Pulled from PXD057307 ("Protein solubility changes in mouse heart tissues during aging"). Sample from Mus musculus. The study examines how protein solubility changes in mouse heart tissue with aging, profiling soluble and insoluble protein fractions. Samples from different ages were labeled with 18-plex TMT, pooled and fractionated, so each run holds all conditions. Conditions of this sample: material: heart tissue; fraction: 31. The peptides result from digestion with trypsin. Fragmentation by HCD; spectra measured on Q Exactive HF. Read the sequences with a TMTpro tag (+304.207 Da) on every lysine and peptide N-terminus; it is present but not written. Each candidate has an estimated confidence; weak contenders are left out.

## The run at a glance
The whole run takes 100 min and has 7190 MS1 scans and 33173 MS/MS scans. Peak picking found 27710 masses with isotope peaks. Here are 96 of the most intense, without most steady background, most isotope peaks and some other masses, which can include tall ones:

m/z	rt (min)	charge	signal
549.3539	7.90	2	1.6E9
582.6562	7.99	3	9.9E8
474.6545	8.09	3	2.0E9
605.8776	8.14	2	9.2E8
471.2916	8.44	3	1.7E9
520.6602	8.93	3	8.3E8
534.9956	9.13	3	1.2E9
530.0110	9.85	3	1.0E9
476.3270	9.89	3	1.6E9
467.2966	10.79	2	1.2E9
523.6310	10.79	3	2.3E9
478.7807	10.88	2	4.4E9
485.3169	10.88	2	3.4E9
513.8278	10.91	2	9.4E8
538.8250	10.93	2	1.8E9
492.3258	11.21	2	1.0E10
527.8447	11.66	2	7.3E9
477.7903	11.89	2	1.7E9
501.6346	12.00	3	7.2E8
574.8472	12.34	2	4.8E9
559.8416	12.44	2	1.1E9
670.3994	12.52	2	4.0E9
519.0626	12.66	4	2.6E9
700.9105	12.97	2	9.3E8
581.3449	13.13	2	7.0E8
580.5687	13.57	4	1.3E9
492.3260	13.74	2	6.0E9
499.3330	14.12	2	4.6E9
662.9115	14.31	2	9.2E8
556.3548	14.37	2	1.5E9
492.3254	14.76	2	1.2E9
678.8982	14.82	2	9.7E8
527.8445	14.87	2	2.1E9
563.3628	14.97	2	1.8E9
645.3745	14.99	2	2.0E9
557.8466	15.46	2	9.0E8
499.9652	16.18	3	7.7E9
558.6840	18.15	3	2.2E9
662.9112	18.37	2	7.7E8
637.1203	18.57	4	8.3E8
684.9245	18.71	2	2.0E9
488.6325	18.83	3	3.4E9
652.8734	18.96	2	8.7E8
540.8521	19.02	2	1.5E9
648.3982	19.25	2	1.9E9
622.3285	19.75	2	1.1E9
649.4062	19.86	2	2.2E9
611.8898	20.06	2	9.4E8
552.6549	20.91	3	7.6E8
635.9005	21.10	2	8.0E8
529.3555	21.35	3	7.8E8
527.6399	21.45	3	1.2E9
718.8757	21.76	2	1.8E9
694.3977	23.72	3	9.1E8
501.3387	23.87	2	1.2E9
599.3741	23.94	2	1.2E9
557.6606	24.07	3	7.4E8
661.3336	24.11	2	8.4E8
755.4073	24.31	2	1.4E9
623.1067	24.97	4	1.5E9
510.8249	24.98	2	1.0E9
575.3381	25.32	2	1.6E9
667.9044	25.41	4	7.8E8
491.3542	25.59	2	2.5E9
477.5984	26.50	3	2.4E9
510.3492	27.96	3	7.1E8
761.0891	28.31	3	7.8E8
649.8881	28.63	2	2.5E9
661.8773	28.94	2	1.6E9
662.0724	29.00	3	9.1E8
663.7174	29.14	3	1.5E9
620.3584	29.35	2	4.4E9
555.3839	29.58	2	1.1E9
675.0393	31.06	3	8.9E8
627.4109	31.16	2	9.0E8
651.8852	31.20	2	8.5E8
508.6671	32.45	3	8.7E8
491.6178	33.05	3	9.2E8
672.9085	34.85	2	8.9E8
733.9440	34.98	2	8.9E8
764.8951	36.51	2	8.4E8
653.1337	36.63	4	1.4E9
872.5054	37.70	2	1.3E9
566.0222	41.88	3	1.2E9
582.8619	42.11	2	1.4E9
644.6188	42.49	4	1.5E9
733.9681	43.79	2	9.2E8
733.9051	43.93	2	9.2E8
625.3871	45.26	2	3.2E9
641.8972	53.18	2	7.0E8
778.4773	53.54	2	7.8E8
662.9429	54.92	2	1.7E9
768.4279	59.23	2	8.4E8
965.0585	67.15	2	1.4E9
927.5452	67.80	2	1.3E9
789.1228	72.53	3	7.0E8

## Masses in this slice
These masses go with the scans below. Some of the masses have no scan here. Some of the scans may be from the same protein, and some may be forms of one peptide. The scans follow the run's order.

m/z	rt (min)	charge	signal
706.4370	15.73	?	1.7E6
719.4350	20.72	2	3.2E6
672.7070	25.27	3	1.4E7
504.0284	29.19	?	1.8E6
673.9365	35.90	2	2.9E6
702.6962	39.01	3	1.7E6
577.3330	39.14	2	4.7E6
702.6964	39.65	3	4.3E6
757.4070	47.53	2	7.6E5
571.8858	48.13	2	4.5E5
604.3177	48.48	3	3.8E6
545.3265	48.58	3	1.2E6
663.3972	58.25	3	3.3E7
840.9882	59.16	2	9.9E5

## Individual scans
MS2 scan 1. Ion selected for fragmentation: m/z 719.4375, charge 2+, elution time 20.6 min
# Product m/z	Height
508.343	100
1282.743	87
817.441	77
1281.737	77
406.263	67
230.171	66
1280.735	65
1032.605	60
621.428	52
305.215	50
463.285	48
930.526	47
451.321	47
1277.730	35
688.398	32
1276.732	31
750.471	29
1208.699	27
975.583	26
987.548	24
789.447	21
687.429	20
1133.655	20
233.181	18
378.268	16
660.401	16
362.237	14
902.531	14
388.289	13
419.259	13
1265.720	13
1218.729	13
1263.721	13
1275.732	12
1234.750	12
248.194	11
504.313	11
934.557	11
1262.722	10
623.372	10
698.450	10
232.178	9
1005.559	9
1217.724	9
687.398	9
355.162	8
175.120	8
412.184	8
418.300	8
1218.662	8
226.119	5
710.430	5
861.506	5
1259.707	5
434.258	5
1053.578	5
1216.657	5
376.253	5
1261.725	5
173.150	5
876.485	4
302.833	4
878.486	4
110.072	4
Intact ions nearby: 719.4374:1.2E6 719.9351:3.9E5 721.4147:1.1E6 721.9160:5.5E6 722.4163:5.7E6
Hits:
1. TGPQELGK	firm
From: DNA repair protein XRCC1 (Xrcc1, Q60596)
Interpreted peaks:
| m/z | ion |
|---|---|
| 451.321 | y1 +K |
| 508.343 | y2 +G |
| 621.428 | y3 +L |
| 750.471 | y4 +E |
| 975.583 | y6 +PQ |
| 1032.605 | y7 +G |
| 406.263 | b1 +T |
| 463.285 | b2 +G |
| 688.398 | b4 +PQ |
| 817.441 | b5 +E |
| 930.526 | b6 +L |
| 987.548 | b7 +G |
| 861.506 | y5-NH3 |
| 378.268 | a1 |
| 660.401 | a4 |
| 789.447 | a5 |
| 902.531 | a6 |
| 710.430 | precursor-H2O++ |
| 226.119 | int(PQ) |
| 355.162 | int(PQE) |
| 412.184 | int(GPQE) |
| 305.215 | cleaved tag |

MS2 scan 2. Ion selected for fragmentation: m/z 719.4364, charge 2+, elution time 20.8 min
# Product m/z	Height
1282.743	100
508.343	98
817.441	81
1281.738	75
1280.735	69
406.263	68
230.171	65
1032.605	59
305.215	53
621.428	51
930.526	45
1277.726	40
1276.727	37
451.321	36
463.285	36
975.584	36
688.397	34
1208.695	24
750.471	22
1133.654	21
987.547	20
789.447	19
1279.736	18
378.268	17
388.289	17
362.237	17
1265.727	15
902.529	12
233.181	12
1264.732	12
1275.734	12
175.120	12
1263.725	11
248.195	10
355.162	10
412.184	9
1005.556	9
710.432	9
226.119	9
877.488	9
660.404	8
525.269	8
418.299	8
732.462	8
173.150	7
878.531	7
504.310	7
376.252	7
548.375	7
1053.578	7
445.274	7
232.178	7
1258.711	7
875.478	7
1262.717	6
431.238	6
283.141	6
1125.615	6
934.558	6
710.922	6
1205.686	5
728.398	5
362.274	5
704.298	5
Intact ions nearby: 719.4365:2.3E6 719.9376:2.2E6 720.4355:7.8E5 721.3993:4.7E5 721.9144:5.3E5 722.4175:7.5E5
The same precursor as scan 1 and at about the same time. Shared peaks include scan 1's b6, b7, y1, y2, y3, y4, y6 and y7.
Hits:
1. TGPQELGK	firm
From: DNA repair protein XRCC1 (Xrcc1, Q60596)
Interpreted peaks:
| m/z | ion |
|---|---|
| 451.321 | y1 +K |
| 508.343 | y2 +G |
| 621.428 | y3 +L |
| 750.471 | y4 +E |
| 878.531 | y5 +Q |
| 975.584 | y6 +P |
| 1032.605 | y7 +G |
| 406.263 | b1 +T |
| 463.285 | b2 +G |
| 688.397 | b4 +PQ |
| 817.441 | b5 +E |
| 930.526 | b6 +L |
| 987.547 | b7 +G |
| 732.462 | y4-H2O |
| 445.274 | b2-H2O |
| 378.268 | a1 |
| 660.404 | a4 |
| 789.447 | a5 |
| 902.529 | a6 |
| 710.432 | precursor-H2O++ |
| 710.922 | precursor-NH3++ |
| 226.119 | int(PQ) |
| 283.141 | int(GPQ) |
| 355.162 | int(PQE) |
| 412.184 | int(GPQE) |
| 525.269 | int(PQELG) |
| 305.215 | cleaved tag |

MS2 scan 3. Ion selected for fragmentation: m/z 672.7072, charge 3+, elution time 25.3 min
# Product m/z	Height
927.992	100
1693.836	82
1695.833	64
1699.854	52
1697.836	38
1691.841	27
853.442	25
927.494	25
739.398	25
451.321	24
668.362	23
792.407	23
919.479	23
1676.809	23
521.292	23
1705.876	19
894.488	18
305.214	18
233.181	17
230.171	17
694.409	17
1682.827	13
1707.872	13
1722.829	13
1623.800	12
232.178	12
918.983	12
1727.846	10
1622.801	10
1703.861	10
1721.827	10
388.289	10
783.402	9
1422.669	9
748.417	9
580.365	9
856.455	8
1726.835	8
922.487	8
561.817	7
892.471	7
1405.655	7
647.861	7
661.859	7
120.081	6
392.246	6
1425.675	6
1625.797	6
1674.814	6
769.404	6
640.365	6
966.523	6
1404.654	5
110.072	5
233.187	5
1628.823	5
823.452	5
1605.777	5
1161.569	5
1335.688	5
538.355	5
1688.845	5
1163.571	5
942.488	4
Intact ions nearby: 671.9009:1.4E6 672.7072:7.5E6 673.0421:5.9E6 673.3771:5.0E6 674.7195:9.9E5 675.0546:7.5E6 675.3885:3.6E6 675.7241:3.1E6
Hits:
1. SEFANLRAENEK	firm
From: Coiled-coil domain-containing protein 90B, mitochondrial (Ccdc90b, Q8C3X2)
Interpreted peaks:
| m/z | ion |
|---|---|
| 451.321 | y1 +K |
| 580.365 | y2 +E |
| 694.409 | y3 +N |
| 823.452 | y4 +E |
| 894.488 | y5 +A |
| 748.417 | y10++ |
| 392.246 | b1 +S |
| 521.292 | b2 +E |
| 668.362 | b3 +F |
| 739.398 | b4 +A |
| 853.442 | b5 +N |
| 966.523 | b6 +L |
| 561.817 | b7++ +R |
| 661.859 | b9++ +AE |
| 783.402 | b11++ +NE |
| 640.365 | a3 |
| 120.081 | imm F |
| 305.214 | cleaved tag |

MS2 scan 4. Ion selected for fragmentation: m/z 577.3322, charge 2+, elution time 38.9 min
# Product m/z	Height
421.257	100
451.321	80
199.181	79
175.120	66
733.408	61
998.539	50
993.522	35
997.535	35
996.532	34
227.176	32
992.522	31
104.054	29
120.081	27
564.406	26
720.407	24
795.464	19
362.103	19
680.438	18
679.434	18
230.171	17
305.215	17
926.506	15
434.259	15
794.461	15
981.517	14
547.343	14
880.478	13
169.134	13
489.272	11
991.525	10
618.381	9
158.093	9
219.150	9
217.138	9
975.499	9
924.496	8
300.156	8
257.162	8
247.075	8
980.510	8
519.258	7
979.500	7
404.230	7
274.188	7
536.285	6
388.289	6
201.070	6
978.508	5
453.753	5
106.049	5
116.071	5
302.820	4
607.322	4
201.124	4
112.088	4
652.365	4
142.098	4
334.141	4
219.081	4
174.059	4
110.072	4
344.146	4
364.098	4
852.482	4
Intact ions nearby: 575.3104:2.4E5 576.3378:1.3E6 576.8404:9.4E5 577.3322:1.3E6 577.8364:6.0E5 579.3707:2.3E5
Hits:
1. ELADFVR	firm
From: F-BAR domain only protein 2 (Fcho2, Q3UQN2)
Interpreted peaks:
| m/z | ion |
|---|---|
| 175.120 | y1 +R |
| 274.188 | y2 +V |
| 421.257 | y3 +F |
| 536.285 | y4 +D |
| 607.322 | y5 +A |
| 720.407 | y6 +L |
| 434.259 | b1 +E |
| 547.343 | b2 +L |
| 618.381 | b3 +A |
| 733.408 | b4 +D |
| 880.478 | b5 +F |
| 158.093 | y1-NH3 |
| 257.162 | y2-NH3 |
| 404.230 | y3-NH3 |
| 519.258 | y4-NH3 |
| 852.482 | a5 |
| 300.156 | int(LAD) |
| 334.141 | int(ADF) |
| 112.088 | imm R-NH3 |
| 120.081 | imm F |
| 305.215 | cleaved tag |

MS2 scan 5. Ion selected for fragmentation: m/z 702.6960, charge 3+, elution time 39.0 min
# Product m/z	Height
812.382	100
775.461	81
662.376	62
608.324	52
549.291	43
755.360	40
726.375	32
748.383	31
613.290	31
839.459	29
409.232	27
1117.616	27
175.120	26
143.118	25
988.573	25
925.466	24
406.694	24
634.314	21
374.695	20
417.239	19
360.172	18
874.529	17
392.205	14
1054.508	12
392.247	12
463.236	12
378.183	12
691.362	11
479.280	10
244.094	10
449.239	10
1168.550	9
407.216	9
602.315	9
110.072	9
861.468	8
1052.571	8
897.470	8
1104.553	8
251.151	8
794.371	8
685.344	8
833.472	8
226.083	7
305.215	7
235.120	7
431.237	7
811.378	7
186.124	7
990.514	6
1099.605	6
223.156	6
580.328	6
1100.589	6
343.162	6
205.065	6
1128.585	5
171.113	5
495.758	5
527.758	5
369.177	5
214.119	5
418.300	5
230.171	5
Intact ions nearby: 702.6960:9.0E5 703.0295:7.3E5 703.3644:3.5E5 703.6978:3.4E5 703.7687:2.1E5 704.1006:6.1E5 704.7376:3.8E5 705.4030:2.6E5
Hits:
1. SSEM(ox)GIENVILGM(ox)PHR	firm
From: 2-oxoglutarate dehydrogenase-like, mitochondrial (Ogdhl, B2RXT3)
Interpreted peaks:
| m/z | ion |
|---|---|
| 175.120 | y1 +R |
| 409.232 | y3 +PH |
| 613.290 | y5 +GM(ox) |
| 726.375 | y6 +L |
| 839.459 | y7 +I |
| 1052.571 | y9 +NV |
| 392.247 | b1 +S |
| 479.280 | b2 +S |
| 608.324 | b3 +E |
| 755.360 | b4 +M(ox) |
| 812.382 | b5 +G |
| 925.466 | b6 +I |
| 1054.508 | b7 +E |
| 1168.550 | b8 +N |
| 392.205 | y3-NH3 |
| 549.291 | y5-CH4SO |
| 662.376 | y6-CH4SO |
| 775.461 | y7-CH4SO |
| 874.529 | y8-CH4SO |
| 988.573 | y9-CH4SO |
| 1117.616 | y10-CH4SO |
| 691.362 | b4-CH4SO |
| 748.383 | b5-CH4SO |
| 794.371 | b5-H2O |
| 861.468 | b6-CH4SO |
| 990.514 | b7-CH4SO |
| 1104.553 | b8-CH4SO |
| 580.328 | a3 |
| 897.470 | a6 |
| 143.118 | int(GI-CO) |
| 171.113 | int(GI) |
| 186.124 | int(NV-CO) |
| 205.065 | int(M(ox)G) |
| 214.119 | int(NV) |
| 226.083 | int(EN-H2O) |
| 235.120 | int(PH) |
| 244.094 | int(EN) |
| 343.162 | int(ENV) |
| 431.237 | int(ILGM(ox)) |
| 110.072 | imm H |
| 305.215 | cleaved tag |

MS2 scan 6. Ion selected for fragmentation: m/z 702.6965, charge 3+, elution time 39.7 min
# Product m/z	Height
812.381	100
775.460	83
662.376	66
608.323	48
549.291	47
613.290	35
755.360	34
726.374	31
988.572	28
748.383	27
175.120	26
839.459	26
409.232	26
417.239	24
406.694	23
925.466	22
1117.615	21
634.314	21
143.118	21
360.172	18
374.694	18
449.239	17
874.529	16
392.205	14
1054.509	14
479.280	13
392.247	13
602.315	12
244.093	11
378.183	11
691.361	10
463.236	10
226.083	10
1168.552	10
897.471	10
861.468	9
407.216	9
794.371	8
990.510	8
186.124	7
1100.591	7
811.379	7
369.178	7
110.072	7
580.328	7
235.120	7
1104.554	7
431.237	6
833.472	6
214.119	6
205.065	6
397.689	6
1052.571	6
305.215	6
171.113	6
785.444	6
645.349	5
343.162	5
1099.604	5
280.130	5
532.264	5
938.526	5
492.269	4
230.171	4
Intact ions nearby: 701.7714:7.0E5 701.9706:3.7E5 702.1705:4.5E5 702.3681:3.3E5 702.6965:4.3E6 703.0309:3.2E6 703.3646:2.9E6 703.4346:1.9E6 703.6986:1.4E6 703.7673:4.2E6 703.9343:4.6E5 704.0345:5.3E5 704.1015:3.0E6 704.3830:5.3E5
Same precursor as scan 5. Shared peaks include scan 5's b7, b8, y1, y3, y5, y6, y7 and y9.
Hits:
1. SSEM(ox)GIENVILGM(ox)PHR	firm
From: 2-oxoglutarate dehydrogenase-like, mitochondrial (Ogdhl, B2RXT3)
Interpreted peaks:
| m/z | ion |
|---|---|
| 175.120 | y1 +R |
| 409.232 | y3 +PH |
| 613.290 | y5 +GM(ox) |
| 726.374 | y6 +L |
| 839.459 | y7 +I |
| 938.526 | y8 +V |
| 1052.571 | y9 +N |
| 392.247 | b1 +S |
| 479.280 | b2 +S |
| 608.323 | b3 +E |
| 755.360 | b4 +M(ox) |
| 812.381 | b5 +G |
| 925.466 | b6 +I |
| 1054.509 | b7 +E |
| 1168.552 | b8 +N |
| 392.205 | y3-NH3 |
| 492.269 | y4-CH4SO |
| 549.291 | y5-CH4SO |
| 662.376 | y6-CH4SO |
| 775.460 | y7-CH4SO |
| 874.529 | y8-CH4SO |
| 988.572 | y9-CH4SO |
| 1117.615 | y10-CH4SO |
| 691.361 | b4-CH4SO |
| 748.383 | b5-CH4SO |
| 794.371 | b5-H2O |
| 861.468 | b6-CH4SO |
| 990.510 | b7-CH4SO |
| 1104.554 | b8-CH4SO |
| 580.328 | a3 |
| 897.471 | a6 |
| 143.118 | int(GI-CO) |
| 171.113 | int(GI) |
| 186.124 | int(NV-CO) |
| 205.065 | int(M(ox)G) |
| 214.119 | int(NV) |
| 226.083 | int(EN-H2O) |
| 235.120 | int(PH) |
| 244.093 | int(EN) |
| 343.162 | int(ENV) |
| 110.072 | imm H |
| 305.215 | cleaved tag |

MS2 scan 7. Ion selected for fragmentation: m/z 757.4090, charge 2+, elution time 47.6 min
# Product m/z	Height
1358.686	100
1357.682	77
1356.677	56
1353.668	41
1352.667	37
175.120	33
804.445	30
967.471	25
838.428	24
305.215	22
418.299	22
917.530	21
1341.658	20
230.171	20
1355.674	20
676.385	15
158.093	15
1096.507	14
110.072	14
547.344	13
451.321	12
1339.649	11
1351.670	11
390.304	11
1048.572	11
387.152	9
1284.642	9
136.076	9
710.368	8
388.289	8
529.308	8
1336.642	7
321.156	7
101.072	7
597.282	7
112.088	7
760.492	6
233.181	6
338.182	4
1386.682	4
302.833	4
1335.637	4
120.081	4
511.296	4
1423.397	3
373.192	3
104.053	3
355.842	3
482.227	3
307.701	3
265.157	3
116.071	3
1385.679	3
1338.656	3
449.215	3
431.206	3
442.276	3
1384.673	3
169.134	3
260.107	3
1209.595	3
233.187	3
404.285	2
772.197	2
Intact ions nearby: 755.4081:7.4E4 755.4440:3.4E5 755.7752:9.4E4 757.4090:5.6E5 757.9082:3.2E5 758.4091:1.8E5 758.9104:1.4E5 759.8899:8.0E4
Hits:
1. LEEQLMQYR	firm
From: Golgin subfamily A member 3 (Golga3, P55937)
Interpreted peaks:
| m/z | ion |
|---|---|
| 175.120 | y1 +R |
| 338.182 | y2 +Y |
| 597.282 | y4 +MQ |
| 710.368 | y5 +L |
| 838.428 | y6 +Q |
| 967.471 | y7 +E |
| 1096.507 | y8 +E |
| 418.299 | b1 +L |
| 547.344 | b2 +E |
| 676.385 | b3 +E |
| 804.445 | b4 +Q |
| 917.530 | b5 +L |
| 1048.572 | b6 +M |
| 158.093 | y1-NH3 |
| 321.156 | y2-NH3 |
| 449.215 | y3-NH3 |
| 390.304 | a1 |
| 373.192 | int(QLM) |
| 387.152 | int(EEQ) |
| 101.072 | imm Q |
| 104.053 | imm M |
| 112.088 | imm R-NH3 |
| 136.076 | imm Y |
| 305.215 | cleaved tag |

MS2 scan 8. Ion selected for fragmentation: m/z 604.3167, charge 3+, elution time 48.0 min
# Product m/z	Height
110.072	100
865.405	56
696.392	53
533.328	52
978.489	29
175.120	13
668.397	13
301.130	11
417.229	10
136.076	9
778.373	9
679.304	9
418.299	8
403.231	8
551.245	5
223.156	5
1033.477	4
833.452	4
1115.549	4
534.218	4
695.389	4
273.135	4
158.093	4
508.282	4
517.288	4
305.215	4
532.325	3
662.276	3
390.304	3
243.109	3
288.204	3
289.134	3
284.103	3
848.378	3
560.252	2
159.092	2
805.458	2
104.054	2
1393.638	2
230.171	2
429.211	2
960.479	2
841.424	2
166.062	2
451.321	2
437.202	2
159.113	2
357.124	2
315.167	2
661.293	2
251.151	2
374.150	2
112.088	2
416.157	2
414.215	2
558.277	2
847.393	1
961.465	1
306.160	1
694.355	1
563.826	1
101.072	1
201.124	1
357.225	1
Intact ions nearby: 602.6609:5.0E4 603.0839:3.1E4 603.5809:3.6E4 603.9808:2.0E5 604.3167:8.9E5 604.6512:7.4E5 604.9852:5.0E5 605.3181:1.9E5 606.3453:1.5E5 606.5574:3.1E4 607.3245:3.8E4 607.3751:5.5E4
Hits:
1. LDYHISVQNMMR	firm
From: ATP synthase peripheral stalk subunit b, mitochondrial (Atp5pb, Q9CQQ7)
Interpreted peaks:
| m/z | ion |
|---|---|
| 175.120 | y1 +R |
| 306.160 | y2 +M |
| 437.202 | y3 +M |
| 551.245 | y4 +N |
| 679.304 | y5 +Q |
| 778.373 | y6 +V |
| 865.405 | y7 +S |
| 978.489 | y8 +I |
| 1115.549 | y9 +H |
| 558.277 | y9++ |
| 1393.638 | y11 +DY |
| 418.299 | b1 +L |
| 533.328 | b2 +D |
| 696.392 | b3 +Y |
| 833.452 | b4 +H |
| 417.229 | b4++ |
| 517.288 | b6++ +IS |
| 158.093 | y1-NH3 |
| 289.134 | y2-NH3 |
| 534.218 | y4-NH3 |
| 662.276 | y5-NH3 |
| 847.393 | y7-H2O |
| 848.378 | y7-NH3 |
| 960.479 | y8-H2O |
| 961.465 | y8-NH3 |
| 508.282 | b6-H2O++ |
| 390.304 | a1 |
| 668.397 | a3 |
| 805.458 | a4 |
| 201.124 | int(IS) |
| 223.156 | int(HI-CO) |
| 243.109 | int(QN) |
| 251.151 | int(HI) |
| 273.135 | int(YH-CO) |
| 301.130 | int(YH) |
| 315.167 | int(SVQ) |
| 374.150 | int(QNM) |
| 414.215 | int(YHI) |
| 416.157 | int(DYH) |
| 429.211 | int(SVQN) |
| 101.072 | imm Q |
| 104.054 | imm M |
| 110.072 | imm H |
| 112.088 | imm R-NH3 |
| 136.076 | imm Y |
| 305.215 | cleaved tag |

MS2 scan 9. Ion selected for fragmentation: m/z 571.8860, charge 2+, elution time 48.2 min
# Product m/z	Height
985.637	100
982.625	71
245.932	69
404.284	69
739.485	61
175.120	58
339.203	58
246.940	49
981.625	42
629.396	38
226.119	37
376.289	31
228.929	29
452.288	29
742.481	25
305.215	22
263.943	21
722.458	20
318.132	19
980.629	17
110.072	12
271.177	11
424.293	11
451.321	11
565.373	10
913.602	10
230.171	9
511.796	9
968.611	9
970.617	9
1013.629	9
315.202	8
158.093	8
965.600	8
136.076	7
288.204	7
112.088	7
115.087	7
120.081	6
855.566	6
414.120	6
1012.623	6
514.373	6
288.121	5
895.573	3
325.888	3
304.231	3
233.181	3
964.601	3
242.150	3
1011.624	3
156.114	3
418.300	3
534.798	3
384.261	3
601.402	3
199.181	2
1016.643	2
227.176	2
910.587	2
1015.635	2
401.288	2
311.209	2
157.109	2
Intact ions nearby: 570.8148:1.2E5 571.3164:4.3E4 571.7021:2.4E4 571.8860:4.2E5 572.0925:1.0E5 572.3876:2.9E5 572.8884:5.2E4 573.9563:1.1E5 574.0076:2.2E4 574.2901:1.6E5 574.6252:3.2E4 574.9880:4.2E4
Hits:
1. VPQLILR	good
From: Cytochrome P450 4B1 (Cyp4b1, Q64462)
Interpreted peaks:
| m/z | ion |
|---|---|
| 175.120 | y1 +R |
| 288.204 | y2 +L |
| 401.288 | y3 +I |
| 514.373 | y4 +L |
| 739.485 | y6 +PQ |
| 404.284 | b1 +V |
| 629.396 | b3 +PQ |
| 742.481 | b4 +L |
| 855.566 | b5 +I |
| 157.109 | y1-H2O |
| 158.093 | y1-NH3 |
| 271.177 | y2-NH3 |
| 384.261 | y3-NH3 |
| 722.458 | y6-NH3 |
| 376.289 | a1 |
| 601.402 | a3 |
| 339.203 | int(PQL) |
| 452.288 | int(PQLI) |
| 565.373 | int(PQLIL) |
| 112.088 | imm R-NH3 |
| 305.215 | cleaved tag |

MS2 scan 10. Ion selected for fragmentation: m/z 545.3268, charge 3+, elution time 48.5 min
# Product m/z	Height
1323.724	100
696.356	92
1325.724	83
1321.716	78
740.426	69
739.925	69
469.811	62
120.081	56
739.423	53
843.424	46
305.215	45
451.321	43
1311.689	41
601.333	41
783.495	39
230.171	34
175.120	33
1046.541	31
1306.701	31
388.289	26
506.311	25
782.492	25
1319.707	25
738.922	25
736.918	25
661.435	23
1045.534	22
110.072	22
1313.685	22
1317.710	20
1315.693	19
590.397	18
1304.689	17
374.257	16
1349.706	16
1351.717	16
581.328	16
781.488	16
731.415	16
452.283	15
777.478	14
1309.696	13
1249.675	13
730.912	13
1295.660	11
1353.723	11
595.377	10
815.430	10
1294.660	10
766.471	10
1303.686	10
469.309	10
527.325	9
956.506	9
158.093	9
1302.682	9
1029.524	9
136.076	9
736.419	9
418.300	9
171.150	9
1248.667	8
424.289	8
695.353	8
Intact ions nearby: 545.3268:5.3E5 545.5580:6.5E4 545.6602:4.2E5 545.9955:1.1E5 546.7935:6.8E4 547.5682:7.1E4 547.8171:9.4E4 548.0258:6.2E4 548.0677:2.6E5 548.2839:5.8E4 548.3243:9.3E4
Hits:
1. FEDFLARK	firm
From: 2-oxoglutarate dehydrogenase-like, mitochondrial (Ogdhl, B2RXT3)
Interpreted peaks:
| m/z | ion |
|---|---|
| 451.321 | y1 +K |
| 469.811 | y5++ |
| 527.325 | y6++ +D |
| 452.283 | b1 +F |
| 581.328 | b2 +E |
| 696.356 | b3 +D |
| 843.424 | b4 +F |
| 956.506 | b5 +L |
| 590.397 | y2-NH3 |
| 661.435 | y3-NH3 |
| 424.289 | a1 |
| 815.430 | a4 |
| 120.081 | imm F |
| 305.215 | cleaved tag |

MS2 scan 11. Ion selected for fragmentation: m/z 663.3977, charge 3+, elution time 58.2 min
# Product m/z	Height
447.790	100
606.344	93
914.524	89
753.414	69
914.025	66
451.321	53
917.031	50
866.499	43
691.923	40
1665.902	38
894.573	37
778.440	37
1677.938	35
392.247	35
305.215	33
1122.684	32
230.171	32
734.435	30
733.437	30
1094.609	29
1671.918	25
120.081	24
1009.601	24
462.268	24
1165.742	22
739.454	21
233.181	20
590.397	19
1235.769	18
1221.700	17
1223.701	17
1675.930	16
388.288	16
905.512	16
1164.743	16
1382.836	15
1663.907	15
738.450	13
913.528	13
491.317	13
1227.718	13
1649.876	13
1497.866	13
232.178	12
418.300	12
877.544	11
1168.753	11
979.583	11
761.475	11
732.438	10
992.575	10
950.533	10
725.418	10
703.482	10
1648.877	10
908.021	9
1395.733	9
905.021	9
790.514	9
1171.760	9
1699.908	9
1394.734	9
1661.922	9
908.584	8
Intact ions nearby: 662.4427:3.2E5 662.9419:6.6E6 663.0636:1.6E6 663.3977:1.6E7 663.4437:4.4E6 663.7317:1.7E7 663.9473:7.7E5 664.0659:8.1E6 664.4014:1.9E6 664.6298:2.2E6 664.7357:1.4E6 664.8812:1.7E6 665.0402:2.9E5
Hits:
1. SVDFLLDSSLRK	firm
From: Mitochondrial fission process protein 1 (Mtfp1, Q9CRB8)
Interpreted peaks:
| m/z | ion |
|---|---|
| 451.321 | y1 +K |
| 894.573 | y5 |
| 447.790 | y5++ |
| 1009.601 | y6 +D |
| 1122.684 | y7 +L |
| 1235.769 | y8 +L |
| 1382.836 | y9 +F |
| 691.923 | y9++ |
| 1497.866 | y10 +D |
| 392.247 | b1 +S |
| 491.317 | b2 +V |
| 606.344 | b3 +D |
| 753.414 | b4 +F |
| 866.499 | b5 +L |
| 979.583 | b6 +L |
| 1094.609 | b7 +D |
| 590.397 | y2-NH3 |
| 703.482 | y3-NH3 |
| 790.514 | y4-NH3 |
| 877.544 | y5-NH3 |
| 992.575 | y6-NH3 |
| 725.418 | a4 |
| 120.081 | imm F |
| 305.215 | cleaved tag |

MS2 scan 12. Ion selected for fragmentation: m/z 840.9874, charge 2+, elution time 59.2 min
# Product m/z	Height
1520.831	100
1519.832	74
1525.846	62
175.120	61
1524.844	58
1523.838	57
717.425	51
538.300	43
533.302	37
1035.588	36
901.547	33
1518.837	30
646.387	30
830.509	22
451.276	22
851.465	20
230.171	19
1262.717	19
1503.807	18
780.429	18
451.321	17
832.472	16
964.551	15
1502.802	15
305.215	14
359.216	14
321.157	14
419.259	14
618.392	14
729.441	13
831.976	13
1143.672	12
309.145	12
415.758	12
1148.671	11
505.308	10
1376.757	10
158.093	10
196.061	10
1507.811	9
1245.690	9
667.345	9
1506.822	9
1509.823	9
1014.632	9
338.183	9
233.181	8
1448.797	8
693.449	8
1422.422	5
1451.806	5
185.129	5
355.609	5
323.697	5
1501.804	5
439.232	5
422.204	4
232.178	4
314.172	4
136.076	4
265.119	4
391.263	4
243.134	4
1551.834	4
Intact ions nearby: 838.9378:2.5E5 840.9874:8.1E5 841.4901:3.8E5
Hits:
1. NNIALALEVTYR	firm
From: ATP synthase peripheral stalk subunit b, mitochondrial (Atp5pb, Q9CQQ7)
Interpreted peaks:
| m/z | ion |
|---|---|
| 175.120 | y1 +R |
| 338.183 | y2 +Y |
| 439.232 | y3 +T |
| 538.300 | y4 +V |
| 667.345 | y5 +E |
| 780.429 | y6 +L |
| 851.465 | y7 +A |
| 964.551 | y8 +L |
| 1035.588 | y9 +A |
| 1148.671 | y10 +I |
| 1262.717 | y11 +N |
| 419.259 | b1 +N |
| 533.302 | b2 +N |
| 646.387 | b3 +I |
| 717.425 | b4 +A |
| 830.509 | b5 +L |
| 901.547 | b6 +A |
| 1014.632 | b7 +L |
| 1143.672 | b8 +E |
| 158.093 | y1-NH3 |
| 321.157 | y2-NH3 |
| 422.204 | y3-NH3 |
| 1245.690 | y11-NH3 |
| 391.263 | a1 |
| 505.308 | a2 |
| 618.392 | a3 |
| 831.976 | precursor-H2O++ |
| 832.472 | precursor-NH3++ |
| 185.129 | int(IA) |
| 243.134 | int(LE) |
| 265.119 | int(TY) |
| 314.172 | int(ALE) |
| 136.076 | imm Y |
| 305.215 | cleaved tag |

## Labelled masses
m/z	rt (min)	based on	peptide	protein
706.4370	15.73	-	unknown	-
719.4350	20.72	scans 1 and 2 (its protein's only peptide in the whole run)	TGPQELGK	Xrcc1 (rests on one peptide)
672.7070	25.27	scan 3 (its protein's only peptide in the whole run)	SEFANLRAENEK	Ccdc90b (rests on one peptide)
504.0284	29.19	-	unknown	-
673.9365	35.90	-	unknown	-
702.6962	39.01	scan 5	SSEM(ox)GIENVILGM(ox)PHR	Ogdhl
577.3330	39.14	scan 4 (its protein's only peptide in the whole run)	ELADFVR	Fcho2 (rests on one peptide)
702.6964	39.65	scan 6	SSEM(ox)GIENVILGM(ox)PHR	Ogdhl
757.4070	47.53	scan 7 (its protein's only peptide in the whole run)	LEEQLMQYR	Golga3 (rests on one peptide)
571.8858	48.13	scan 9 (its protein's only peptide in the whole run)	VPQLILR	Cyp4b1 (rests on one peptide)
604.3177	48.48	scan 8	LDYHISVQNMMR	Atp5pb
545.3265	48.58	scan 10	FEDFLARK	Ogdhl
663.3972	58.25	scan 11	SVDFLLDSSLRK	Mtfp1
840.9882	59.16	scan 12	NNIALALEVTYR	Atp5pb

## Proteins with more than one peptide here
- Scans 5, 6 and 10: 2 peptides of 2-oxoglutarate dehydrogenase-like, mitochondrial (Ogdhl, B2RXT3). These scans cover residues 251-258 and 284-299 of its 1010 residues.
- Scans 8 and 12: 2 peptides of ATP synthase peripheral stalk subunit b, mitochondrial (Atp5pb, Q9CQQ7). These scans cover residues 172-183 and 197-208 of its 256 residues.